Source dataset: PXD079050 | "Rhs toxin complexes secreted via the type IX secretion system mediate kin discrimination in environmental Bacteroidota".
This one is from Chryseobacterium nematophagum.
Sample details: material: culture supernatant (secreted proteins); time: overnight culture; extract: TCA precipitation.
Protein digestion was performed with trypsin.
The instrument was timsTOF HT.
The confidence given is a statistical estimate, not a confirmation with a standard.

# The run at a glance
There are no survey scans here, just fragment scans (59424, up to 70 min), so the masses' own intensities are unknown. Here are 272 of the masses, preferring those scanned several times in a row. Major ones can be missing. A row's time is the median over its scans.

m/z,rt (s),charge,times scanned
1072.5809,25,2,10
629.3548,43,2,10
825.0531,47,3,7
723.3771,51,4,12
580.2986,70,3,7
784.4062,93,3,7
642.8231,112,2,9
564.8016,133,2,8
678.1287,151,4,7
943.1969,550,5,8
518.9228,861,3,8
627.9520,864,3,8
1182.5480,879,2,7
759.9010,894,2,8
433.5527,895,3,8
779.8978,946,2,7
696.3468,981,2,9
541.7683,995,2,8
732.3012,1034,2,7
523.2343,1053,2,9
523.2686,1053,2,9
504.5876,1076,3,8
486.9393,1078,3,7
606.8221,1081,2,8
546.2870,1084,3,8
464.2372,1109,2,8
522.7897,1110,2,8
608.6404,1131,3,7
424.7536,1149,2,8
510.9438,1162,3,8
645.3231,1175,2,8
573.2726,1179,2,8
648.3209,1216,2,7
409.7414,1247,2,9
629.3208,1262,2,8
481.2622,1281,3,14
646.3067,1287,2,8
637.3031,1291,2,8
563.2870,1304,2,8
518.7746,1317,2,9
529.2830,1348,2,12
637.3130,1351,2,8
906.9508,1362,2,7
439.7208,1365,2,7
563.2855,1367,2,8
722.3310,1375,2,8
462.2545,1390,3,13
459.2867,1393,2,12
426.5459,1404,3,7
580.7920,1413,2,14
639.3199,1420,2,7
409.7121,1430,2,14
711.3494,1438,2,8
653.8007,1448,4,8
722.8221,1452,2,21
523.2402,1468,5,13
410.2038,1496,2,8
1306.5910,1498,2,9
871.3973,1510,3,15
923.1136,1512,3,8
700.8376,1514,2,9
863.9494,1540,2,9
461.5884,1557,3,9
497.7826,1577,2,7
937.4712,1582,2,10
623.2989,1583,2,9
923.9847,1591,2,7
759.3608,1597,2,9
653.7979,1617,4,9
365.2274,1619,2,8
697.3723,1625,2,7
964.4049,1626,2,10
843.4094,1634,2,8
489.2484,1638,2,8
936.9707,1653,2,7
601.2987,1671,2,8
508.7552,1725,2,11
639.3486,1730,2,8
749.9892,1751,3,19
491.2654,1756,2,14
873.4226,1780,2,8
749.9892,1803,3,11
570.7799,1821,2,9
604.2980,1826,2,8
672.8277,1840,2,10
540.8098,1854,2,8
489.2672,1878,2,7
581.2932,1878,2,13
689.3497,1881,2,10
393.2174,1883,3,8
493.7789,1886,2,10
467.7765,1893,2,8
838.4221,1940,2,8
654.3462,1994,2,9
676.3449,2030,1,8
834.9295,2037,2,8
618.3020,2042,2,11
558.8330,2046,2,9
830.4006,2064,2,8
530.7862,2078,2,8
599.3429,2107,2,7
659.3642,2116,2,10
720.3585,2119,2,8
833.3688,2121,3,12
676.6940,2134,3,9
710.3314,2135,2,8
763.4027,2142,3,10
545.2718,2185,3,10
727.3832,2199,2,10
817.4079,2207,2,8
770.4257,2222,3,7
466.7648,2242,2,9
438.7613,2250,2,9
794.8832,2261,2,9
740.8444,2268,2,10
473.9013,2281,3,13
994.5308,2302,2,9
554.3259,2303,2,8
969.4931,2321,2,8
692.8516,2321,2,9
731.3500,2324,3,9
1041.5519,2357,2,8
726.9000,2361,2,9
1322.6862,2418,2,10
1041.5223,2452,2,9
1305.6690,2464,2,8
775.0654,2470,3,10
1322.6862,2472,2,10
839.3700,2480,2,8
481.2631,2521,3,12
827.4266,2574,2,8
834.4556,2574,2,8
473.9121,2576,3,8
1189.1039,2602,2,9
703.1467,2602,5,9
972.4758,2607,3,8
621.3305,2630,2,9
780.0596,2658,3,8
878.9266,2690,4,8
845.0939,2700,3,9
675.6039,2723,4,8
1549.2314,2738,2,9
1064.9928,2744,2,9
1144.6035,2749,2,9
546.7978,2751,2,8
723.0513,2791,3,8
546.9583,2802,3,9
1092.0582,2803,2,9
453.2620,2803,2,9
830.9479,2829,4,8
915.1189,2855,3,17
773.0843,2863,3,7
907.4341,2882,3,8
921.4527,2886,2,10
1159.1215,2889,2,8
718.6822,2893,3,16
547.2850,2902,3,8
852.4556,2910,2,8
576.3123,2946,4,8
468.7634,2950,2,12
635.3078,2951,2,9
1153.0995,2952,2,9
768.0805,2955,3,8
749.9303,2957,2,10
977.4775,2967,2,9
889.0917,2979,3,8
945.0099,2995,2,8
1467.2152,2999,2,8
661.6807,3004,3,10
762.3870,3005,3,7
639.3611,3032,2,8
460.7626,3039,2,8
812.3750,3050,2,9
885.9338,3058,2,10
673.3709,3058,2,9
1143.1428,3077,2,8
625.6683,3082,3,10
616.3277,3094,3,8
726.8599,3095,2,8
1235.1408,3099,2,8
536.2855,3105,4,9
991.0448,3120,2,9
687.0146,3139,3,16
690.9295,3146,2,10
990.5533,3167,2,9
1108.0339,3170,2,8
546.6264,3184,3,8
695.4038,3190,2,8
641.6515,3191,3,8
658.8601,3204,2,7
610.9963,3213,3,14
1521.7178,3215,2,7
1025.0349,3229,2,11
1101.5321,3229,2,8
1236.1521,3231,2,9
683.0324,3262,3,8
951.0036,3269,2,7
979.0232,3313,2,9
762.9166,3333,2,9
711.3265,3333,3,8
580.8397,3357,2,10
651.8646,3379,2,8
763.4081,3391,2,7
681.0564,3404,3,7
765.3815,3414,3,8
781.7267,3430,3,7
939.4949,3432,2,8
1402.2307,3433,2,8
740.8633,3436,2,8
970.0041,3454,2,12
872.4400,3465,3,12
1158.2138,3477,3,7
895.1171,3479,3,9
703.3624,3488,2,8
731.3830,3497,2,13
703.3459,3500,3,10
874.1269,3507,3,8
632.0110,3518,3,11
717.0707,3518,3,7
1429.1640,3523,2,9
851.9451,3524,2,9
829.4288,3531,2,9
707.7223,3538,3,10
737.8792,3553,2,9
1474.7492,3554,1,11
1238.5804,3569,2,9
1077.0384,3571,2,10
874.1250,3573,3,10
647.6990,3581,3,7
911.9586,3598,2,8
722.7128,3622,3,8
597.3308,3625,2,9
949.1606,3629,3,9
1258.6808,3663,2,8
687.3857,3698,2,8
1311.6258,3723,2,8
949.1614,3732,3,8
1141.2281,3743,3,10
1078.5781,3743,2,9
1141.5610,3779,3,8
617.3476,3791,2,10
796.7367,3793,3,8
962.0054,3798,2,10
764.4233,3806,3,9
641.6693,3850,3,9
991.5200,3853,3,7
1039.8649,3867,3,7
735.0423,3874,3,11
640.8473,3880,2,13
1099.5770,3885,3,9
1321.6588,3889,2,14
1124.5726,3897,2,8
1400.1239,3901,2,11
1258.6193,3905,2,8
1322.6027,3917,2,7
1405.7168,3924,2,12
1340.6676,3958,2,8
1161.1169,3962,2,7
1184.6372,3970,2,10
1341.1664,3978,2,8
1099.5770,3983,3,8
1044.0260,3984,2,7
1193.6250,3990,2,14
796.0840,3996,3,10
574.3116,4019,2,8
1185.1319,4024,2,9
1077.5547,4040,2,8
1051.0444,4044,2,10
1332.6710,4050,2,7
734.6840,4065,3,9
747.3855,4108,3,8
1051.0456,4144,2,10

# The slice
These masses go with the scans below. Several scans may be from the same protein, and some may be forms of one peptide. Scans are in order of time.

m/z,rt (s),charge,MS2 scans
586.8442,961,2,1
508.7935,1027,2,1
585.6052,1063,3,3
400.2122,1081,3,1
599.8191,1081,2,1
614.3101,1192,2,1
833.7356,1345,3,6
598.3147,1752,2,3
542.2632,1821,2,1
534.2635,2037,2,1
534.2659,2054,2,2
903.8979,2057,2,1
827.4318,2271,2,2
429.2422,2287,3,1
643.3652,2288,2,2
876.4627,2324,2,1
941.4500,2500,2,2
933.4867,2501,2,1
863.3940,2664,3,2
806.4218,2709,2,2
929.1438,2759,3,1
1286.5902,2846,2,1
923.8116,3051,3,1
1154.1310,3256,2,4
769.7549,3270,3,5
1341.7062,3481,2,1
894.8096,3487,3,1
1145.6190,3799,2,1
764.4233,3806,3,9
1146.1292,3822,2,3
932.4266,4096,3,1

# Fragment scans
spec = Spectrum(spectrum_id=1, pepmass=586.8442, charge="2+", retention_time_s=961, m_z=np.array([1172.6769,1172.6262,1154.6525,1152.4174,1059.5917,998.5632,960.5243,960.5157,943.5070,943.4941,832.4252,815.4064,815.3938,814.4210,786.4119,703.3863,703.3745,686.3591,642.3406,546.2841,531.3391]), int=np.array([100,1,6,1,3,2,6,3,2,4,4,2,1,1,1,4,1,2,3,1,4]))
Rank 1: LVKEGDTVRR
Confidence in the match: 0.99
Fragment assignments:
ion	m/z
y_4	531.3391
y_6 +GD	703.3863
y_7 +E	832.4252
y_8 +K	960.5243
y_9 +V	1059.5917
b_6	642.3406
b_9 +TVR	998.5632
y_6-NH3	686.3591
y_7-H2O	814.4210
y_7-NH3	815.4064
y_8-NH3	943.4941
precursor	1172.6769

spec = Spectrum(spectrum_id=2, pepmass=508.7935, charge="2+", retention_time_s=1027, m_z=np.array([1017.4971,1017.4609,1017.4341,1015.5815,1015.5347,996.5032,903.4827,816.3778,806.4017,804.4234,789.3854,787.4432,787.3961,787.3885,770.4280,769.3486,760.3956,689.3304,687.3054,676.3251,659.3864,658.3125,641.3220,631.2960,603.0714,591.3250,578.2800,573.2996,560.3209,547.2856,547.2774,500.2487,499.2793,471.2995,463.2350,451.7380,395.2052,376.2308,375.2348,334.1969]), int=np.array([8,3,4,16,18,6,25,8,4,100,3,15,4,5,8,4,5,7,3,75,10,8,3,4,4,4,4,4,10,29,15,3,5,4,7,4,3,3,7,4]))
Compared with scan 1, the neutral mass is about 156.10 Da lighter. Moved by the same mass: that scan's y_4 to 375.2348 (y_3 here), y_6 to 547.2856 (y_5 here), y_7 to 676.3251 (y_6 here), y_8 to 804.4234 (y_7 here), y_9 to 903.4827 (y_8 here).
Rank 1: LVKEGDTVR
Confidence in the match: 0.99
Fragment assignments:
ion	m/z
y_3 +TVR	375.2348
y_5 +GD	547.2856
y_6 +E	676.3251
y_7 +K	804.4234
y_8 +V	903.4827
y_6-H2O	658.3125
y_7-NH3	787.3961

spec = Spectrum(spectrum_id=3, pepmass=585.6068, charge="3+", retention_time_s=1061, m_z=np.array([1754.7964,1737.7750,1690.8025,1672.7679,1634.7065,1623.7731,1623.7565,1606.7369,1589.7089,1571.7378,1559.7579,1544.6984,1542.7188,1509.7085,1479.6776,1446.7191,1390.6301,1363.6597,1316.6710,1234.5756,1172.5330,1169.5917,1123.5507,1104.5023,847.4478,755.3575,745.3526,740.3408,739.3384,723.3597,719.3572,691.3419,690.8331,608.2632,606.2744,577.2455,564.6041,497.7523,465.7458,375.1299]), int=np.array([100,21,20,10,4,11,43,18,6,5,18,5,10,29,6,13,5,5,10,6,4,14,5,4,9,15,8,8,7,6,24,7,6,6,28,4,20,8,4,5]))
Rank 1: MNEKEEM[+15.9949]KLENSEK
Confidence in the match: 0.99
Fragment assignments:
ion	m/z
y_5	606.2744
y_6 +L	719.3572
y_7 +K	847.4478
y_8^2+ +M[+15.9949]	497.7523
y_9 +E	1123.5507
y_11^2+ +KE	690.8331
y_12 +E	1509.7085
y_12^2+	755.3575
y_13 +N	1623.7565
b_3 +MNE	375.1299
b_12^2+	740.3408
y_8-CH4SO^2+	465.7458
y_10-H2O	1234.5756
y_11-CH4SO	1316.6710
y_11-NH3	1363.6597
y_12-CH4SO^2+	723.3597
y_13-CH4SO	1559.7579
y_13-NH3	1606.7369
b_13-CH4SO	1544.6984
precursor	1754.7964

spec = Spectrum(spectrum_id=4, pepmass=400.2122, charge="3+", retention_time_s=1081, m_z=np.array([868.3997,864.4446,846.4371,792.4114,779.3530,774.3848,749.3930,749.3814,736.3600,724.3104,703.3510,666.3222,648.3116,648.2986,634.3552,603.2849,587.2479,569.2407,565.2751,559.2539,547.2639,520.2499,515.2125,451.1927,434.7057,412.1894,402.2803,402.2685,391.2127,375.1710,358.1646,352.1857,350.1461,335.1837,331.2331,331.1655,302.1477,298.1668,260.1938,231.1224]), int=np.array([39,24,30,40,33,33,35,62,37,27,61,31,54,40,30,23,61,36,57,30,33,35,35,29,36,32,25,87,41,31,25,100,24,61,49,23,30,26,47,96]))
Rank 1: SKHPDTMAAIK
Confidence in the match: 0.99
Fragment assignments:
ion	m/z
y_2 +IK	260.1938
y_3 +A	331.2331
y_4 +A	402.2685
y_6 +TM	634.3552
y_7 +D	749.3814
y_8 +P	846.4371
b_5	565.2751
b_6 +T	666.3222
b_8 +MA	868.3997
b_8^2+	434.7057
b_3-H2O	335.1837
b_5-H2O	547.2639
b_6-H2O	648.3116
b_7-H2O	779.3530
HPD internal	350.1461
TMAA internal	375.1710
HPDT internal	451.1927
PDTMAA internal	587.2479

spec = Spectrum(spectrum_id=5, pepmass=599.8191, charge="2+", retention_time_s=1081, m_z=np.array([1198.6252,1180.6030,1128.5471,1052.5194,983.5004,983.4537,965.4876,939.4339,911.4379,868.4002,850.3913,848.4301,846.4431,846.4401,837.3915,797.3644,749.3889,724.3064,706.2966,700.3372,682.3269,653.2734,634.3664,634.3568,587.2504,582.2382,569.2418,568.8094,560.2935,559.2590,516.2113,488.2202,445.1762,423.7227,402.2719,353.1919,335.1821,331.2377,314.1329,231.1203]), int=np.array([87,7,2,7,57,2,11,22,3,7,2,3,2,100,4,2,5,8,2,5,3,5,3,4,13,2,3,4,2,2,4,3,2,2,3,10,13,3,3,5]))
The same neutral mass as scan 4, in a different charge state and at about the same time. Shared peaks include scan 4's b_8, y_3, y_4, y_6, y_7 and y_8.
Rank 1: SKHPDTMAAIK
Confidence in the match: 0.99
Fragment assignments:
ion	m/z
y_3 +AIK	331.2377
y_4 +A	402.2719
y_6 +TM	634.3568
y_7 +D	749.3889
y_8 +P	846.4401
y_8^2+	423.7227
y_9 +H	983.5004
b_3 +SKH	353.1919
b_7	797.3644
b_8 +A	868.4002
b_9 +A	939.4339
b_10 +I	1052.5194
y_9-H2O	965.4876
b_3-H2O	335.1821
b_8-H2O	850.3913
a_9	911.4379
precursor	1198.6252
PDT internal	314.1329
PDTM internal	445.1762
PDTMA internal	516.2113
PDTMAA internal	587.2504

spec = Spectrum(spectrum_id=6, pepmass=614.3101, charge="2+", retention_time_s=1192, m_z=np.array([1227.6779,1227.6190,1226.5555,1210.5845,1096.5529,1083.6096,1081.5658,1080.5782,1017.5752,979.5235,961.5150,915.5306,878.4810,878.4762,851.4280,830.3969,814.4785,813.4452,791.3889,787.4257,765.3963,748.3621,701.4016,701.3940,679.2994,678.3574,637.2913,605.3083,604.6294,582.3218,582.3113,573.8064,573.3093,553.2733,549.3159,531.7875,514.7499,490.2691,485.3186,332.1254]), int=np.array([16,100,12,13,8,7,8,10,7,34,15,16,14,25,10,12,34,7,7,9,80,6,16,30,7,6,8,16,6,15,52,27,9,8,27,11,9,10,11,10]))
Rank 1: M[+15.9949]TTLSEVM[+15.9949]RK
Confidence in the match: 0.99
Fragment assignments:
ion	m/z
y_4	549.3159
y_5 +E	678.3574
y_6 +S	765.3963
y_7 +L	878.4762
y_8 +T	979.5235
y_8^2+	490.2691
y_9 +T	1080.5782
b_6	679.2994
y_4-CH4SO	485.3186
y_6-CH4SO	701.3940
y_6-NH3	748.3621
y_7-CH4SO	814.4785
y_8-CH4SO	915.5306
y_8-H2O	961.5150
y_9-H2O^2+	531.7875
b_3-H2O	332.1254
precursor-CH4SO^2+	582.3113
precursor-H2O^2+	605.3083

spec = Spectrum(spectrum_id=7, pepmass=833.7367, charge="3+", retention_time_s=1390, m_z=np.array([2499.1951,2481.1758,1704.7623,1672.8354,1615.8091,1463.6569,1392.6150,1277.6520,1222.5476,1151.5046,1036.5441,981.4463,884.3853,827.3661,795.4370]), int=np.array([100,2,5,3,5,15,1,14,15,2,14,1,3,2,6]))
Rank 1: not identified

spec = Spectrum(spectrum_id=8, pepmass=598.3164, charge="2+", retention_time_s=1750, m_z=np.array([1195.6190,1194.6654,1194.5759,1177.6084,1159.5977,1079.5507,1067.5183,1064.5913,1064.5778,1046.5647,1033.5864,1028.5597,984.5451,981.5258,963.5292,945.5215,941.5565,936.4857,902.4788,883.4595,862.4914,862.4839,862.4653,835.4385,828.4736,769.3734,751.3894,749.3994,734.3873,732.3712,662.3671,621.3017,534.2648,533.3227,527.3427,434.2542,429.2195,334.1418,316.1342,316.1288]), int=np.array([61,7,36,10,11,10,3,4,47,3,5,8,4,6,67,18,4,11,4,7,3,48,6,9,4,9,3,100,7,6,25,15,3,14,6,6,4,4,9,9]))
Rank 1: MTTLSEVMRK
Confidence in the match: 0.99
Fragment assignments:
ion	m/z
y_3 +MRK	434.2542
y_4 +V	533.3227
y_5 +E	662.3671
y_6 +S	749.3994
y_7 +L	862.4839
y_8 +T	963.5292
y_9 +T	1064.5778
b_3 +MTT	334.1418
b_5 +LS	534.2648
y_6-NH3	732.3712
y_8-H2O	945.5215
y_9-H2O	1046.5647
b_3-H2O	316.1342
b_4-H2O	429.2195
precursor	1195.6190

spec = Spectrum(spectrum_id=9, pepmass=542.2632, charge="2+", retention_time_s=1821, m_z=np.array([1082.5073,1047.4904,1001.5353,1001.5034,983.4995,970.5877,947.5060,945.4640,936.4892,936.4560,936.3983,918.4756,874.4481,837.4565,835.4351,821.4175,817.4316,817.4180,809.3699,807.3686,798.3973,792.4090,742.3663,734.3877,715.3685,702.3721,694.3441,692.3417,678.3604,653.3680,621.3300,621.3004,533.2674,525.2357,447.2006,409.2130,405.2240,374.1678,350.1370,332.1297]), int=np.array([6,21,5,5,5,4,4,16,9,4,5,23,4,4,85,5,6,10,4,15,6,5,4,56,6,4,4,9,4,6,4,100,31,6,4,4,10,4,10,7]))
Relative to scan 6, the neutral mass is about 144.09 Da lighter. Moved by the same mass: that scan's y_4 to 405.2240 (y_3 here), y_6 to 621.3004 (y_5 here), y_7 to 734.3877 (y_6 here), y_8 to 835.4351 (y_7 here), y_9 to 936.4892 (y_8 here).
Rank 1: M[+15.9949]TTLSEVMR
Confidence in the match: 0.99
Fragment assignments:
ion	m/z
y_3 +VMR	405.2240
y_5 +SE	621.3004
y_6 +L	734.3877
y_7 +T	835.4351
y_8 +T	936.4892
b_3 +M[+15.9949]TT	350.1370
y_7-H2O	817.4180
y_7-H2O^2+	409.2130
y_8-H2O	918.4756
b_3-H2O	332.1297

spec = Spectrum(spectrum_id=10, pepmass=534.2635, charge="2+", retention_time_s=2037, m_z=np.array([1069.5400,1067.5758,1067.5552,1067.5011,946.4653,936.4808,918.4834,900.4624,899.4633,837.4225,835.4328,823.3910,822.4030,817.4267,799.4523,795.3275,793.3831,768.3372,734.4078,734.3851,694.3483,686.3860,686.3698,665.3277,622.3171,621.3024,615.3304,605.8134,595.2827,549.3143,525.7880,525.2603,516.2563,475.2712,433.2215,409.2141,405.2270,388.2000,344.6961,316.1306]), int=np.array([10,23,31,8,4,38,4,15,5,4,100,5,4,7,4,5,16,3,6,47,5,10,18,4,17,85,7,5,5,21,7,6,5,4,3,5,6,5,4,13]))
Against scan 9, the neutral mass is about 16.00 Da lighter. The peaks in common include scan 9's y_3, y_5, y_6, y_7 and y_8.
Rank 1: MTTLSEVMR
Confidence in the match: 0.99
Fragment assignments:
ion	m/z
y_3 +VMR	405.2270
y_5 +SE	621.3024
y_6 +L	734.3851
y_7 +T	835.4328
y_8 +T	936.4808
y_3-NH3	388.2000
y_4-H2O	516.2563
y_7-H2O	817.4267
y_7-H2O^2+	409.2141
b_3-H2O	316.1306
precursor-H2O^2+	525.2603

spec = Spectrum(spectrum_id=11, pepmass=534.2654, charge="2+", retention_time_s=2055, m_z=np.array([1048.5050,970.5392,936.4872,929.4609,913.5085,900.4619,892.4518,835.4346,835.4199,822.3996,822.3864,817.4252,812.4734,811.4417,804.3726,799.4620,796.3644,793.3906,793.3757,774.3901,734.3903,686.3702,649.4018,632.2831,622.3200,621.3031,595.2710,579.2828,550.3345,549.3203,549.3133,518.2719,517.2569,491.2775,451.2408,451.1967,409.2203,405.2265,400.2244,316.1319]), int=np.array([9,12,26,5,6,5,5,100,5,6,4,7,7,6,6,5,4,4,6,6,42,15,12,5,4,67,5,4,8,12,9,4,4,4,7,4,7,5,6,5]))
Same precursor as scan 10 and at about the same time. Recurring here: that scan's y_3, y_5, y_6, y_7 and y_8.
Rank 1: MTTLSEVMR
Confidence in the match: 0.99
Fragment assignments:
ion	m/z
y_3 +VMR	405.2265
y_5 +SE	621.3031
y_6 +L	734.3903
y_7 +T	835.4346
y_8 +T	936.4872
y_7-H2O	817.4252
y_7-H2O^2+	409.2203
b_3-H2O	316.1319

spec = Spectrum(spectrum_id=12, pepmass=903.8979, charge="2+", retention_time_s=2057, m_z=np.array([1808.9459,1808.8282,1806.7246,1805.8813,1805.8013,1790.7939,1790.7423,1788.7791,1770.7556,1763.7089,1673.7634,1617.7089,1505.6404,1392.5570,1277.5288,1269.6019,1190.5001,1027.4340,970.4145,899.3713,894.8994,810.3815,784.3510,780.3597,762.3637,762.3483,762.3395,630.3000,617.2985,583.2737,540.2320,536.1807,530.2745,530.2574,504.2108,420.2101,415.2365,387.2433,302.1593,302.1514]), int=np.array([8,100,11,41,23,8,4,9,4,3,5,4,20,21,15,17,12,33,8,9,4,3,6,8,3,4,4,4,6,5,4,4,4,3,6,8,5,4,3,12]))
Rank 1: GMIIDSYGADSNYSGEK
Confidence in the match: 0.99
Fragment assignments:
ion	m/z
y_4	420.2101
y_5 +Y	583.2737
y_7 +SN	784.3510
y_8 +D	899.3713
y_9 +A	970.4145
y_10 +G	1027.4340
y_11 +Y	1190.5001
y_12 +S	1277.5288
y_13 +D	1392.5570
y_14 +I	1505.6404
b_3 +GMI	302.1514
b_4 +I	415.2365
b_5 +D	530.2574
b_6 +S	617.2985
b_7 +Y	780.3597
b_7-H2O	762.3483
a_4	387.2433
precursor-H2O^2+	894.8994

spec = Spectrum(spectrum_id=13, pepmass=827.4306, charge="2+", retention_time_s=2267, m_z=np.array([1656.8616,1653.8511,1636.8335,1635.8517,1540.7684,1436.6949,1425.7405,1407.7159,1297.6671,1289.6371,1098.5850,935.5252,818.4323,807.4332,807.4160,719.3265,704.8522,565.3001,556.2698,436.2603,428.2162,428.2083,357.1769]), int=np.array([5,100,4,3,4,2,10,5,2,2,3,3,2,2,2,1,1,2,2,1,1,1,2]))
Rank 1: LDQAQYKELEAFAK
Confidence in the match: 0.99
Fragment assignments:
ion	m/z
y_4	436.2603
y_5 +E	565.3001
y_7 +EL	807.4332
y_8 +K	935.5252
y_9 +Y	1098.5850
y_11 +AQ	1297.6671
y_12 +Q	1425.7405
y_13 +D	1540.7684
b_3 +LDQ	357.1769
b_4 +A	428.2162
b_5 +Q	556.2698
b_6 +Y	719.3265
b_11	1289.6371
b_12 +F	1436.6949
y_12-H2O	1407.7159
y_12-NH3^2+	704.8522
precursor-H2O^2+	818.4323
precursor	1653.8511

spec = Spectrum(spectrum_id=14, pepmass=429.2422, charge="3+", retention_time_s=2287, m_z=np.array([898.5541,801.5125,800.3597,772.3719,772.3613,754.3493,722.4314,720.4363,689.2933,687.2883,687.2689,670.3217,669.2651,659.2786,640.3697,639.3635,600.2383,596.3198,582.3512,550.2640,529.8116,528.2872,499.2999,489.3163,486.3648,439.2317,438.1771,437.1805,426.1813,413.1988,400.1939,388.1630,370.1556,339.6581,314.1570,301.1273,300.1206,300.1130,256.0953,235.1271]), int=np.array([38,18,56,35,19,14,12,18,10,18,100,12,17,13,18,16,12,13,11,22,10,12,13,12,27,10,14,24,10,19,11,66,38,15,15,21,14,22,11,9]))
Rank 1: SYHPSDLIILK
Confidence in the match: 0.90
Fragment assignments:
ion	m/z
y_4	486.3648
y_7 +SDL	801.5125
y_8 +P	898.5541
b_3 +SYH	388.1630
b_6 +PSD	687.2689
b_7 +L	800.3597
b_3-H2O	370.1556
b_6-H2O	669.2651
a_6	659.2786
a_7	772.3613
PSD internal	300.1206
YH internal	301.1273
HPSD internal	437.1805

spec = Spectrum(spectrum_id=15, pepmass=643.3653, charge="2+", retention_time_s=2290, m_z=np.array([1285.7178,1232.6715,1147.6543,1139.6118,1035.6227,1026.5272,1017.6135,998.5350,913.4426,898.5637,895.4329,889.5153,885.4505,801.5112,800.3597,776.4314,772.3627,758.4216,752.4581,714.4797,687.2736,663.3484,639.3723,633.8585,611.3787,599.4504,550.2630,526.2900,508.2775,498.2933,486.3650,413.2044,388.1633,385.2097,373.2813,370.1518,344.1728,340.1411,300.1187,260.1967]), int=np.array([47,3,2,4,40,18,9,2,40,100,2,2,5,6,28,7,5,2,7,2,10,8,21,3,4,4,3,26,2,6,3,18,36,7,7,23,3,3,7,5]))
The same neutral mass as scan 14, at another charge and at about the same time. The peaks in common include scan 14's b_3, b_6, b_7, y_4, y_7 and y_8.
Rank 1: SYHPSDLIILK
Confidence in the match: 0.99
Fragment assignments:
ion	m/z
y_2 +LK	260.1967
y_3 +I	373.2813
y_4 +I	486.3650
y_5 +L	599.4504
y_6 +D	714.4797
y_7 +S	801.5112
y_8 +P	898.5637
y_9 +H	1035.6227
b_3 +SYH	388.1633
b_6 +PSD	687.2736
b_7 +L	800.3597
b_8 +I	913.4426
b_9 +I	1026.5272
b_10 +L	1139.6118
y_9-H2O	1017.6135
b_3-H2O	370.1518
b_8-H2O	895.4329
a_7	772.3627
a_8	885.4505
a_9	998.5350
precursor	1285.7178
PSD internal	300.1187
PSDL internal	413.2044
PSDLI internal	526.2900
PSDLII internal	639.3723

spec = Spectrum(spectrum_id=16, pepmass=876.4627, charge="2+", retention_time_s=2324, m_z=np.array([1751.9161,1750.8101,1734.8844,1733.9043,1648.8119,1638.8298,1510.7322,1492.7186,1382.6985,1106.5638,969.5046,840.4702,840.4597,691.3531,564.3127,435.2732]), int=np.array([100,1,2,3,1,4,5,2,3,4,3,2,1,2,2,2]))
Rank 1: IKEFQHEYIEFLR
Confidence in the match: 0.99
Fragment assignments:
ion	m/z
y_3 +FLR	435.2732
y_4 +E	564.3127
y_6 +YI	840.4597
y_7 +E	969.5046
y_8 +H	1106.5638
y_10^2+ +FQ	691.3531
y_11 +E	1510.7322
y_12 +K	1638.8298
y_11-H2O	1492.7186
precursor	1751.9161

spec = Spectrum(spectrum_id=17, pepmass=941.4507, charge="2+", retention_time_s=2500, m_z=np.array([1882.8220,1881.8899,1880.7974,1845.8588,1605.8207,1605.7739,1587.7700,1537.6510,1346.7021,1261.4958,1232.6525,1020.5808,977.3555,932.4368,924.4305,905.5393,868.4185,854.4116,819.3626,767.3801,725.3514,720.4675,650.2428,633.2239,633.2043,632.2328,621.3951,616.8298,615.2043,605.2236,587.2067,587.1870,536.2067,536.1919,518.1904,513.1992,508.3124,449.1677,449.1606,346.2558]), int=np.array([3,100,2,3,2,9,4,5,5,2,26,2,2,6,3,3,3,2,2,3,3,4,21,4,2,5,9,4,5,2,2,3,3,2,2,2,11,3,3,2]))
Rank 1: FEGDSNPDDNAVLYVVK
Confidence in the match: 0.99
Fragment assignments:
ion	m/z
y_4	508.3124
y_5 +L	621.3951
y_6 +V	720.4675
y_8 +NA	905.5393
y_9 +D	1020.5808
y_11 +PD	1232.6525
y_11^2+	616.8298
y_12 +N	1346.7021
y_15 +GDS	1605.7739
b_4	449.1677
b_5 +S	536.1919
b_6 +N	650.2428
b_9 +PDD	977.3555
b_12 +NAV	1261.4958
b_14 +LY	1537.6510
y_15-H2O	1587.7700
b_5-H2O	518.1904
b_6-H2O	632.2328
b_6-NH3	633.2239
precursor-H2O^2+	932.4368
precursor	1881.8899

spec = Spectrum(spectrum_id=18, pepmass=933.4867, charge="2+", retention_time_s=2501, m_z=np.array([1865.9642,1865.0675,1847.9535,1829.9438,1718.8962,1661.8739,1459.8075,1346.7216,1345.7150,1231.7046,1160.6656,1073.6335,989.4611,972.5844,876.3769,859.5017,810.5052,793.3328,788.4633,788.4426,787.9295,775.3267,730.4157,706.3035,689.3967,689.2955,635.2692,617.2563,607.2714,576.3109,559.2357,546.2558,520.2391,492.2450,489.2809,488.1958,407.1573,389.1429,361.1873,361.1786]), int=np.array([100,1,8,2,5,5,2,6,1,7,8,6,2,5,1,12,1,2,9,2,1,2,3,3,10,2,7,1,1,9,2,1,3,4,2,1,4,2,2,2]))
Rank 1: FGSDLDASTLAVISKGER
Confidence in the match: 0.99
Fragment assignments:
ion	m/z
y_3 +GER	361.1873
y_4 +K	489.2809
y_5 +S	576.3109
y_6 +I	689.3967
y_7 +V	788.4633
y_8 +A	859.5017
y_9 +L	972.5844
y_10 +T	1073.6335
y_11 +S	1160.6656
y_12 +A	1231.7046
y_13 +D	1346.7216
y_14 +L	1459.8075
y_14^2+	730.4157
y_15^2+ +D	787.9295
y_16 +S	1661.8739
y_17 +G	1718.8962
b_4	407.1573
b_5 +L	520.2391
b_6 +D	635.2692
b_7 +A	706.3035
b_8 +S	793.3328
b_4-H2O	389.1429
b_6-H2O	617.2563
b_8-H2O	775.3267
b_9-H2O	876.3769
b_10-H2O	989.4611
a_5	492.2450
a_6	607.2714
precursor	1865.9642

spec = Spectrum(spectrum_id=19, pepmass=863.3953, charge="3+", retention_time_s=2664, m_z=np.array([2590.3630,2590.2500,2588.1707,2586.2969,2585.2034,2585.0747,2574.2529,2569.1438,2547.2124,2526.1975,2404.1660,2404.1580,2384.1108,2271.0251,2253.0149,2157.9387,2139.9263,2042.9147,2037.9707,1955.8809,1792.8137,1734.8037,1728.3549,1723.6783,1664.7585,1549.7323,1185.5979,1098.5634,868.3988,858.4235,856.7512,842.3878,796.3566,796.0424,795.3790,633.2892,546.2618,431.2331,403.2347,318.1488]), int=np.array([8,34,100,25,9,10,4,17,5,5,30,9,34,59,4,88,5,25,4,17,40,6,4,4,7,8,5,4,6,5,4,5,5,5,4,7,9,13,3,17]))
Rank 1: GM[+15.9949]IIDSYGADSNYSGEKFDSFLR
Confidence in the match: 0.99
Fragment assignments:
ion	m/z
y_9	1098.5634
y_10 +S	1185.5979
y_13 +SNY	1549.7323
y_14 +D	1664.7585
y_15^2+ +A	868.3988
y_16 +G	1792.8137
y_17 +Y	1955.8809
y_18 +S	2042.9147
y_19 +D	2157.9387
y_20 +I	2271.0251
y_21 +I	2384.1108
y_21^3+	795.3790
b_3 +GM[+15.9949]I	318.1488
b_4 +I	431.2331
b_5 +D	546.2618
b_6 +S	633.2892
b_7 +Y	796.3566
y_19-H2O	2139.9263
y_20-H2O	2253.0149
precursor	2588.1707

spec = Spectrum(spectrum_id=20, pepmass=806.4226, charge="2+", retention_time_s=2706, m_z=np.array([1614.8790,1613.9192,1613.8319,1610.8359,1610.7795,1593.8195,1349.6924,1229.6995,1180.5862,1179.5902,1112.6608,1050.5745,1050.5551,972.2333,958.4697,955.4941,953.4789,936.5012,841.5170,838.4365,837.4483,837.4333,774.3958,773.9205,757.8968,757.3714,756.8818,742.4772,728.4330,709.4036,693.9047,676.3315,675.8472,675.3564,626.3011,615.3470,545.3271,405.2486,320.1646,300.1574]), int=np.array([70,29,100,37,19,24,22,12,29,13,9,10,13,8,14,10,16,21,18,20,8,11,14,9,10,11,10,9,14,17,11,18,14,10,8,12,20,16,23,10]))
Rank 1: VYGLENVQ[+0.9840]YGELVK
Confidence in the match: 0.95
Fragment assignments:
ion	m/z
y_5	545.3271
y_7 +Q[+0.9840]Y	837.4333
y_8 +V	936.5012
y_9 +N	1050.5551
y_10 +E	1179.5902
y_12 +GL	1349.6924
y_12^2+	675.3564
y_13^2+ +Y	756.8818
b_3 +VYG	320.1646
b_6 +LEN	676.3315
GLE internal	300.1574

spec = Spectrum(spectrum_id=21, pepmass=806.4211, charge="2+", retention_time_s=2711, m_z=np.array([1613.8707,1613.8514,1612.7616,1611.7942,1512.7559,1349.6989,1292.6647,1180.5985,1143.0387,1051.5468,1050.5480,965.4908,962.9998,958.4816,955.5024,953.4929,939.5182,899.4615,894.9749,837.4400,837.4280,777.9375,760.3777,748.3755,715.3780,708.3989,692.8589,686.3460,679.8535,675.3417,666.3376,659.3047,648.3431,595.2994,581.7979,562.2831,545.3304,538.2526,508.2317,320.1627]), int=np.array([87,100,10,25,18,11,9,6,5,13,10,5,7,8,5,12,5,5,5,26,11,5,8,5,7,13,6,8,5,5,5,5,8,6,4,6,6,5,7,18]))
Same precursor as scan 20 and at about the same time. Shared peaks include scan 20's b_3, y_5, y_7, y_9, y_12 and y_12^2+.
Rank 1: VYGLENVQ[+0.9840]YGELVK
Confidence in the match: 0.98
Fragment assignments:
ion	m/z
y_5	545.3304
y_6 +Y	708.3989
y_7 +Q[+0.9840]	837.4400
y_9 +NV	1050.5480
y_11 +LE	1292.6647
y_12 +G	1349.6989
y_12^2+	675.3417
y_13 +Y	1512.7559
b_3 +VYG	320.1627
b_5 +LE	562.2831
y_12-H2O^2+	666.3376
y_13-NH3^2+	748.3755
b_6-NH3	659.3047
y_9 isotope	1051.5468

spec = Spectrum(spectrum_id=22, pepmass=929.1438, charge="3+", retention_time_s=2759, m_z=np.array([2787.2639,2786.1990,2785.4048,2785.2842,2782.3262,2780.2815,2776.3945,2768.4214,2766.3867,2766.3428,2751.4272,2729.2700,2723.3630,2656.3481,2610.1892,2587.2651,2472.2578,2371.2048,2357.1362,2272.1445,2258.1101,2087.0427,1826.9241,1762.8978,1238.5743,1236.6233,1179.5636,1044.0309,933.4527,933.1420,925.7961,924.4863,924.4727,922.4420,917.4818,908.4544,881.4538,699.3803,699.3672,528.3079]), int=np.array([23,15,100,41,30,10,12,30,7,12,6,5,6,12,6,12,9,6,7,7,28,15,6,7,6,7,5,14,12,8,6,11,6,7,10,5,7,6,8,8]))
Rank 1: VVDTLGNPIDGKGPIAGDLYEM[+15.9949]PLER
Confidence in the match: 0.90
Fragment assignments:
ion	m/z
y_10	1238.5743
y_16^2+	881.4538
y_19 +PID	2087.0427
y_19^2+	1044.0309
y_21 +GN	2258.1101
y_22 +L	2371.2048
y_23 +T	2472.2578
y_23^2+	1236.6233
y_24 +D	2587.2651
b_5	528.3079
b_7 +GN	699.3672
b_22	2272.1445
precursor	2785.4048

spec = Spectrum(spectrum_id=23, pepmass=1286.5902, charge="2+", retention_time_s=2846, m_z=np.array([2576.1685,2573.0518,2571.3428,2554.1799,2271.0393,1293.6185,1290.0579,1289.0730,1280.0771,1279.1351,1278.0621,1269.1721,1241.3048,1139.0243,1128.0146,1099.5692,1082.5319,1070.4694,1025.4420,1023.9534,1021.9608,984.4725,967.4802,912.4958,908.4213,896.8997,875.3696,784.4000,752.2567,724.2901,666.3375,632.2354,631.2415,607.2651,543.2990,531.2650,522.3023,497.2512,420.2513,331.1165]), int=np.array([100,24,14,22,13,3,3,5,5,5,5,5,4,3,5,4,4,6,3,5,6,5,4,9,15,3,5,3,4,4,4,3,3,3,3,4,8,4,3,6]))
Rank 1: GMIIDSYGADSNYSGEKFDSFLR
Confidence in the match: 0.90
Fragment assignments:
ion	m/z
y_4	522.3023
y_6 +FD	784.4000
y_7 +K	912.4958
y_18^2+	1021.9608
y_20 +ID	2271.0393
b_9	908.4213
y_19-H2O^2+	1070.4694

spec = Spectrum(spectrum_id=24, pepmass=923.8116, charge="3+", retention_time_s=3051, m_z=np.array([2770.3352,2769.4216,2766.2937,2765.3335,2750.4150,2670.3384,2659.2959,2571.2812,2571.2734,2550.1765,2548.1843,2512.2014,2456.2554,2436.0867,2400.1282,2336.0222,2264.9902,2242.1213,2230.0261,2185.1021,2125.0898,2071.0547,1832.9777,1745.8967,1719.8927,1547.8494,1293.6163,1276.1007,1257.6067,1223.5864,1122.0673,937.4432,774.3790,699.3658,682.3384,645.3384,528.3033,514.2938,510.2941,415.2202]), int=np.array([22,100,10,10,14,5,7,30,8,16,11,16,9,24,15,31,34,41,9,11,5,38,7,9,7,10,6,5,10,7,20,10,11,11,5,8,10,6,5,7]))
Relative to scan 22, the neutral mass is about 16.00 Da lighter. The peaks in common include that scan's b_5 and b_7. Moved by the same mass: that scan's y_19 to 2071.0547, y_21 to 2242.1213, y_23 to 2456.2554, y_24 to 2571.2734.
Rank 1: VVDTLGNPIDGKGPIAGDLYEMPLER
Confidence in the match: 0.99
Fragment assignments:
ion	m/z
y_4	514.2938
y_5 +M	645.3384
y_6 +E	774.3790
y_7 +Y	937.4432
y_11	1293.6163
y_16	1745.8967
y_19 +PID	2071.0547
y_20 +N	2185.1021
y_21 +G	2242.1213
y_23 +TL	2456.2554
y_24 +D	2571.2734
y_25 +V	2670.3384
b_4	415.2202
b_5 +L	528.3033
b_7 +GN	699.3658
b_16	1547.8494
b_18 +GD	1719.8927
b_19 +L	1832.9777
b_21 +YE	2125.0898
b_5-H2O	510.2941
b_7-NH3	682.3384
precursor	2769.4216

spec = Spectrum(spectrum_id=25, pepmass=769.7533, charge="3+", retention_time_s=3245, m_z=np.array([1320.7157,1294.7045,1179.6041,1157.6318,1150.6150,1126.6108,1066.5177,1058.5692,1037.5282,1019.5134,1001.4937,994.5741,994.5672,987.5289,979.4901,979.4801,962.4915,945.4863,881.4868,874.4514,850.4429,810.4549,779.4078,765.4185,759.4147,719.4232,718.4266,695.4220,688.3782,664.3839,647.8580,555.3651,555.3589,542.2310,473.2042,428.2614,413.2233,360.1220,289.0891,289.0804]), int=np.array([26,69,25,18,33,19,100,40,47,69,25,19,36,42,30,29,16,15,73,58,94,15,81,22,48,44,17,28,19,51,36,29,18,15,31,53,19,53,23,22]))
Rank 1: QPVTEPLQSGIVAIDAM[+15.9949]IPVGR
Confidence in the match: 0.90
Fragment assignments:
ion	m/z
y_4	428.2614
y_6 +M[+15.9949]I	688.3782
y_7 +A	759.4147
y_8 +D	874.4514
y_9 +I	987.5289
y_10 +A	1058.5692
y_11 +V	1157.6318
y_13^2+ +GI	664.3839
b_7	765.4185
b_10 +QSG	1037.5282
b_11 +I	1150.6150
b_13 +VA	1320.7157
y_7-CH4SO	695.4220
y_10-CH4SO	994.5672
b_9-H2O	962.4915
b_10-H2O	1019.5134
Likely co-fragmented peptide: EIPAMIYYPVALR, charge 2, m/z 768.42; its peaks: y_5 555.3589, y_6 718.4266, y_7 881.4868, y_8 994.5741

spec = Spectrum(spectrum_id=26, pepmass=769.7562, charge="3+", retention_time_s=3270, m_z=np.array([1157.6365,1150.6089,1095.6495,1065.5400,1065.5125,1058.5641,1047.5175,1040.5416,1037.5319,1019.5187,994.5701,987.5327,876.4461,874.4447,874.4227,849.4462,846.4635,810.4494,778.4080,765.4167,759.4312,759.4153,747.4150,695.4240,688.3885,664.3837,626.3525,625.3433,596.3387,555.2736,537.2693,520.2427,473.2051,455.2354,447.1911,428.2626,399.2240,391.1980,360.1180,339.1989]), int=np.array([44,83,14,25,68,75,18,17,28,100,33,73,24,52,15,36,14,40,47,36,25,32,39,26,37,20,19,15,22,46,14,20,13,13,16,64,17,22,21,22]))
The same precursor as scan 25 and at about the same time. Shared peaks include scan 25's y_4, y_6, y_7, y_8, y_9, y_10, y_11 and y_13^2+.
Rank 1: QPVTEPLQSGIVAIDAM[+15.9949]IPVGR
Confidence in the match: 0.98
Fragment assignments:
ion	m/z
y_4	428.2626
y_6 +M[+15.9949]I	688.3885
y_7 +A	759.4153
y_8 +D	874.4447
y_9 +I	987.5327
y_10 +A	1058.5641
y_11 +V	1157.6365
y_13^2+ +GI	664.3837
b_5	555.2736
b_7 +PL	765.4167
b_10 +QSG	1037.5319
b_11 +I	1150.6089
y_7-CH4SO	695.4240
y_8-CH4SO	810.4494
y_10-CH4SO	994.5701
y_10-H2O	1040.5416
b_5-H2O	537.2693
b_7-H2O	747.4150
b_8-NH3	876.4461
b_10-H2O	1019.5187
VAID internal	399.2240
IDAM[+15.9949] internal	447.1911
PLQSGI internal	596.3387

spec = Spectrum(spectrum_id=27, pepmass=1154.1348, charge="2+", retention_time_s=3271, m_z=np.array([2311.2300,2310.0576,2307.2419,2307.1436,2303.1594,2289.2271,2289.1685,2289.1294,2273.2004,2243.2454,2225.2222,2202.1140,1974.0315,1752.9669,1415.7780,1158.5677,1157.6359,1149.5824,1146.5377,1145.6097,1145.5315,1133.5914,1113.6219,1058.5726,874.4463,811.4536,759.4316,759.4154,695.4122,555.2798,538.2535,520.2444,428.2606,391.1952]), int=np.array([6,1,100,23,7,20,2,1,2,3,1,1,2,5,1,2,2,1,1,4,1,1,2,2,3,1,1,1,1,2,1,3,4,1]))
The same neutral mass as scan 26, at another charge and at about the same time. Shared peaks include scan 26's b_5, y_4, y_7, y_8, y_10 and y_11.
Rank 1: QPVTEPLQSGIVAIDAM[+15.9949]IPVGR
Confidence in the match: 0.90
Fragment assignments:
ion	m/z
y_4	428.2606
y_7 +AM[+15.9949]I	759.4154
y_8 +D	874.4463
y_10 +AI	1058.5726
y_11 +V	1157.6359
y_17	1752.9669
b_5	555.2798
b_5-NH3	538.2535
b_11-NH3	1133.5914
b_14-H2O	1415.7780
precursor-NH3^2+	1145.6097
precursor	2307.2419

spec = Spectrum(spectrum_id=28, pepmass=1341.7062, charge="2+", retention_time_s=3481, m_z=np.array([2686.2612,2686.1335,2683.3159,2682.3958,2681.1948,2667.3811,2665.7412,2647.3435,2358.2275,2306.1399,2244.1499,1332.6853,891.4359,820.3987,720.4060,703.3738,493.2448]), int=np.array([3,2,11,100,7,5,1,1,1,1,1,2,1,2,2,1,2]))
Rank 1: QPVNAPLPVDSQVAIVYAGTENLMR
Confidence in the match: 0.60
Fragment assignments:
ion	m/z
y_7	820.3987
y_8 +A	891.4359
y_21	2244.1499
y_22 +N	2358.2275
b_7	720.4060
b_5-NH3	493.2448
b_7-NH3	703.3738
precursor-H2O^2+	1332.6853
precursor	2682.3958

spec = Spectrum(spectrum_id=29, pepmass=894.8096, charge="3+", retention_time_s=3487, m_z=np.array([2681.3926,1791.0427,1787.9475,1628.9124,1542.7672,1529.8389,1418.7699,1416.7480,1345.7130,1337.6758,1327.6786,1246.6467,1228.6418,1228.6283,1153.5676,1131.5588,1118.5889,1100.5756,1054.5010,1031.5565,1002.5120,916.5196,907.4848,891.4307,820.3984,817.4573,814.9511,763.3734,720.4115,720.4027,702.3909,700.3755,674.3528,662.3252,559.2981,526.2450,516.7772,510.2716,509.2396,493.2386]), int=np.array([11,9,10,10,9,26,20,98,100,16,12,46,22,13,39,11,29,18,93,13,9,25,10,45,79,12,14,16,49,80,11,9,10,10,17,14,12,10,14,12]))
Rank 1: QPVNAPLPVDSQVAIVYAGTENLMR
Confidence in the match: 0.55
Next best: PQVNAPLPVDSQVAIVYAGTENLMR (0.45)
The peaks leave doubt about the order of one residue pair.
Fragment assignments, assuming the first:
ion	m/z
y_5	662.3252
y_6 +T	763.3734
y_7 +G	820.3984
y_8 +A	891.4307
y_9 +Y	1054.5010
y_10 +V	1153.5676
y_12 +AI	1337.6758
b_5	510.2716
b_7 +PL	720.4027
b_8 +P	817.4573
b_9 +V	916.5196
b_10 +D	1031.5565
b_11 +S	1118.5889
b_12 +Q	1246.6467
b_13 +V	1345.7130
b_14 +A	1416.7480
b_15 +I	1529.8389
b_16 +V	1628.9124
y_13-H2O	1418.7699
b_5-NH3	493.2386
b_7-H2O	702.3909
b_11-H2O	1100.5756
b_12-H2O	1228.6283
b_13-H2O	1327.6786

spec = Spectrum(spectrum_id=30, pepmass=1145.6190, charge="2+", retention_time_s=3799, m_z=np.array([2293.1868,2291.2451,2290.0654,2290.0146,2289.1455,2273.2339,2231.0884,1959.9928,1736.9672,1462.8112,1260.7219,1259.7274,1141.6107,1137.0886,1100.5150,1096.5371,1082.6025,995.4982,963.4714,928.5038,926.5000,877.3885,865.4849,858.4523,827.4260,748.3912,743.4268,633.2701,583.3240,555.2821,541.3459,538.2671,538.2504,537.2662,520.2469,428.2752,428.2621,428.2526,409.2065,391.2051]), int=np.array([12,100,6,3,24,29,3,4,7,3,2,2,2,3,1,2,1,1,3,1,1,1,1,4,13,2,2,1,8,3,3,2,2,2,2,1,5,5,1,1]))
Compared with scan 26, this peptide measures about 17.02 Da lighter. Shared peaks include that scan's y_4. Moved by the same mass: scan 26's b_5 to 538.2504, b_7 to 748.3912.
Rank 1: [-17.0265]-QPVTEPLQSGIVAIDAM[+15.9949]IPVGR
Confidence in the match: 0.90
Fragment assignments:
ion	m/z
y_4	428.2621
y_5 +I	541.3459
b_4	409.2065
b_5 +E	538.2504
b_7 +PL	748.3912
b_9 +QS	963.4714
b_19	1959.9928
b_4-H2O	391.2051
b_5-H2O	520.2469
b_8-H2O	858.4523
precursor-NH3^2+	1137.0886

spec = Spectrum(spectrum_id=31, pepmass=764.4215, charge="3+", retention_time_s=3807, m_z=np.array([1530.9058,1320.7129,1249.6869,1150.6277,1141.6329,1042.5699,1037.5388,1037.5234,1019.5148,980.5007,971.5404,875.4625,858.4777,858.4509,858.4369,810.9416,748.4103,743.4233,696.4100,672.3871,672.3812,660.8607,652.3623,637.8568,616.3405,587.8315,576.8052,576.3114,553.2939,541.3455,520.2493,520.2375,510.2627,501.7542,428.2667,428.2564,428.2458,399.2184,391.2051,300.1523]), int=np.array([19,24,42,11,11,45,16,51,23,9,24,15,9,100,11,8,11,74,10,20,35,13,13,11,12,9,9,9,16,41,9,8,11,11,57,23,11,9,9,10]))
Compared with scan 25, the neutral mass is about 16.00 Da lighter. The peaks in common include that scan's b_10, b_11, b_13 and y_4. Shifted by that mass: scan 25's y_6 to 672.3871, y_7 to 743.4233, y_8 to 858.4509, y_9 to 971.5404, y_10 to 1042.5699.
Rank 1: QPVTEPLQSGIVAIDAMIPVGR
Confidence in the match: 0.90
Fragment assignments:
ion	m/z
y_4	428.2667
y_5 +I	541.3455
y_6 +M	672.3871
y_7 +A	743.4233
y_8 +D	858.4509
y_9 +I	971.5404
y_10 +A	1042.5699
y_11 +V	1141.6329
b_9	980.5007
b_10 +G	1037.5234
b_11 +I	1150.6277
b_12 +V	1249.6869
b_13 +A	1320.7129
b_8-H2O	875.4625
b_10-H2O	1019.5148

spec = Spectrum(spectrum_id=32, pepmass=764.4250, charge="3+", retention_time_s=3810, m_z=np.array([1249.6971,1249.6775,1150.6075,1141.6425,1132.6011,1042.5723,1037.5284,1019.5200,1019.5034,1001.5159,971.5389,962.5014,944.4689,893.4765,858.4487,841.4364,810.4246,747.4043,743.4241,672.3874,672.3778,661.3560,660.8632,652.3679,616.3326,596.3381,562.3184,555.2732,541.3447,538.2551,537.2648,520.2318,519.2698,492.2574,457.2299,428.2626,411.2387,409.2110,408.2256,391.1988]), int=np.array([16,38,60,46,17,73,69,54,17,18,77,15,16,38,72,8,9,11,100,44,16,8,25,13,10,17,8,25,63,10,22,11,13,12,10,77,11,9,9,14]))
The same precursor as scan 31 and at about the same time. Shared peaks include that scan's y_4, y_5, y_6, y_7, y_8, y_9, y_10 and y_11.
Rank 1: QPVTEPLQSGIVAIDAMIPVGR
Confidence in the match: 0.99
Fragment assignments:
ion	m/z
y_4	428.2626
y_5 +I	541.3447
y_6 +M	672.3874
y_7 +A	743.4241
y_8 +D	858.4487
y_9 +I	971.5389
y_10 +A	1042.5723
y_11 +V	1141.6425
b_5	555.2732
b_8 +PLQ	893.4765
b_10 +SG	1037.5284
b_11 +I	1150.6075
b_12 +V	1249.6775
y_4-NH3	411.2387
y_8-NH3	841.4364
y_11-H2O^2+	562.3184
b_4-H2O	408.2256
b_4-NH3	409.2110
b_5-H2O	537.2648
b_5-NH3	538.2551
b_7-H2O	747.4043
b_9-H2O	962.5014
b_10-H2O	1019.5200
b_11-H2O	1132.6011
PLQSGI internal	596.3381

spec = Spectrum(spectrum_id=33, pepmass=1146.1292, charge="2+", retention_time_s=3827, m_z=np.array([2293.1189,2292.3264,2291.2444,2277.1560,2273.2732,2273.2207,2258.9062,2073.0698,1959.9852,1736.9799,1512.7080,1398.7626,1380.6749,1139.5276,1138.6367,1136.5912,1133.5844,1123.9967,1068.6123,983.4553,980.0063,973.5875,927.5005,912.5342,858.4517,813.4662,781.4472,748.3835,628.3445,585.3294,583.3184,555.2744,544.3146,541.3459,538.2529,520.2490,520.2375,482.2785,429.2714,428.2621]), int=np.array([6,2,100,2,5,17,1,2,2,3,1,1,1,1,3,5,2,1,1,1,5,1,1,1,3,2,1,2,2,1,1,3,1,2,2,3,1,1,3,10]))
Same neutral mass as scan 31, in a different charge state and at about the same time. Shared peaks include that scan's y_4, y_5 and y_8.
Rank 1: QPVTEPLQSGIVAIDAMIPVGR
Confidence in the match: 0.60
Fragment assignments:
ion	m/z
y_4	428.2621
y_5 +I	541.3459
y_8 +DAM	858.4517
y_14	1398.7626
y_17 +PLQ	1736.9799
b_5	555.2744
b_5-NH3	538.2529
b_7-NH3	748.3835
b_11-NH3	1133.5844
precursor	2291.2444

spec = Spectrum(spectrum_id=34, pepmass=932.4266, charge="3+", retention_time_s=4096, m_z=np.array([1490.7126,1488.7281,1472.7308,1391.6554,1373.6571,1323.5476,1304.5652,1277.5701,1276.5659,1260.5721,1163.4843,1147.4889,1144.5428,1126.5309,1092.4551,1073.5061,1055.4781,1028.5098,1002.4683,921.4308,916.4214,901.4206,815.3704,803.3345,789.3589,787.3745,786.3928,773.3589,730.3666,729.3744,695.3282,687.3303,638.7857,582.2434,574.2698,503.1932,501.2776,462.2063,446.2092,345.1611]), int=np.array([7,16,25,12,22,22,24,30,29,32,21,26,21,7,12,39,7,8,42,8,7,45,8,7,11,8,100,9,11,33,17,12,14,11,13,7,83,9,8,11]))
Rank 1: no reliable match

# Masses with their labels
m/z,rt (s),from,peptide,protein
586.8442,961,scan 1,LVKEGDTVRR,atpA
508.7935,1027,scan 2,LVKEGDTVR,atpA
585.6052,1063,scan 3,MNEKEEM[+15.9949]KLENSEK,Phosphoribosylpyrophosphate synthetase (A0A3M7LGH6)
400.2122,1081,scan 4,SKHPDTMAAIK,atpA
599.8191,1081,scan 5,SKHPDTMAAIK,atpA
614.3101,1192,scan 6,M[+15.9949]TTLSEVM[+15.9949]RK,Phosphoribosylpyrophosphate synthetase (A0A3M7LGH6)
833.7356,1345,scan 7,unknown,-
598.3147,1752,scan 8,MTTLSEVMRK,Phosphoribosylpyrophosphate synthetase (A0A3M7LGH6)
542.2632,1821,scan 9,M[+15.9949]TTLSEVMR,Phosphoribosylpyrophosphate synthetase (A0A3M7LGH6)
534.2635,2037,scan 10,MTTLSEVMR,Phosphoribosylpyrophosphate synthetase (A0A3M7LGH6)
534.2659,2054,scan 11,MTTLSEVMR,Phosphoribosylpyrophosphate synthetase (A0A3M7LGH6)
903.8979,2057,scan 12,GMIIDSYGADSNYSGEK,Phosphoribosylpyrophosphate synthetase (A0A3M7LGH6)
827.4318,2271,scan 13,LDQAQYKELEAFAK,atpA
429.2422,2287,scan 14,SYHPSDLIILK,Phosphoribosylpyrophosphate synthetase (A0A3M7LGH6)
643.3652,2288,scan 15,SYHPSDLIILK,Phosphoribosylpyrophosphate synthetase (A0A3M7LGH6)
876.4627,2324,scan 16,IKEFQHEYIEFLR,atpA
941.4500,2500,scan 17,FEGDSNPDDNAVLYVVK,Phosphoribosylpyrophosphate synthetase (A0A3M7LGH6)
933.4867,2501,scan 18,FGSDLDASTLAVISKGER,atpA
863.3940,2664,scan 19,GM[+15.9949]IIDSYGADSNYSGEKFDSFLR,Phosphoribosylpyrophosphate synthetase (A0A3M7LGH6)
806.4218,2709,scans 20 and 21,VYGLENVQ[+0.9840]YGELVK,atpA
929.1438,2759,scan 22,VVDTLGNPIDGKGPIAGDLYEM[+15.9949]PLER,atpA
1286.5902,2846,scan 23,GMIIDSYGADSNYSGEKFDSFLR,Phosphoribosylpyrophosphate synthetase (A0A3M7LGH6)
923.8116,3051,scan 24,VVDTLGNPIDGKGPIAGDLYEMPLER,atpA
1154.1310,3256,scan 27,QPVTEPLQSGIVAIDAM[+15.9949]IPVGR,atpA
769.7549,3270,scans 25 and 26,QPVTEPLQSGIVAIDAM[+15.9949]IPVGR,atpA
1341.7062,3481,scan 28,QPVNAPLPVDSQVAIVYAGTENLMR (uncertain),"atpA, if the peptide is right"
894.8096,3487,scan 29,QPVNAPLPVDSQVAIVYAGTENLMR (uncertain),"atpA, if the peptide is right"
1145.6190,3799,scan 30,[-17.0265]-QPVTEPLQSGIVAIDAM[+15.9949]IPVGR,atpA
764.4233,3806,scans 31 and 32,QPVTEPLQSGIVAIDAMIPVGR,atpA
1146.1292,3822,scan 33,QPVTEPLQSGIVAIDAMIPVGR (uncertain),"atpA, if the peptide is right"
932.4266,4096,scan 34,unknown,-

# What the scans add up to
- Scans 1, 2, 4, 5, 13, 16, 18, 20, 21, 22, 24, 25, 26, 27, 30, 31 and 32: 9 peptides of ATP synthase subunit alpha (atpA, A0A3M7L6V7). These scans cover residues 42-55, 82-91, 108-133, 142-163, 409-440 and 478-501 of its 525 residues. Scans 28, 29 and 33 may belong here too.
- Scans 3, 6, 8, 9, 10, 11, 12, 14, 15, 17, 19 and 23: 7 peptides of Phosphoribosylpyrophosphate synthetase (D1632_01565, A0A3M7LGH6). These scans cover residues 10-19, 31-55, 59-75 and 82-104 of its 116 residues.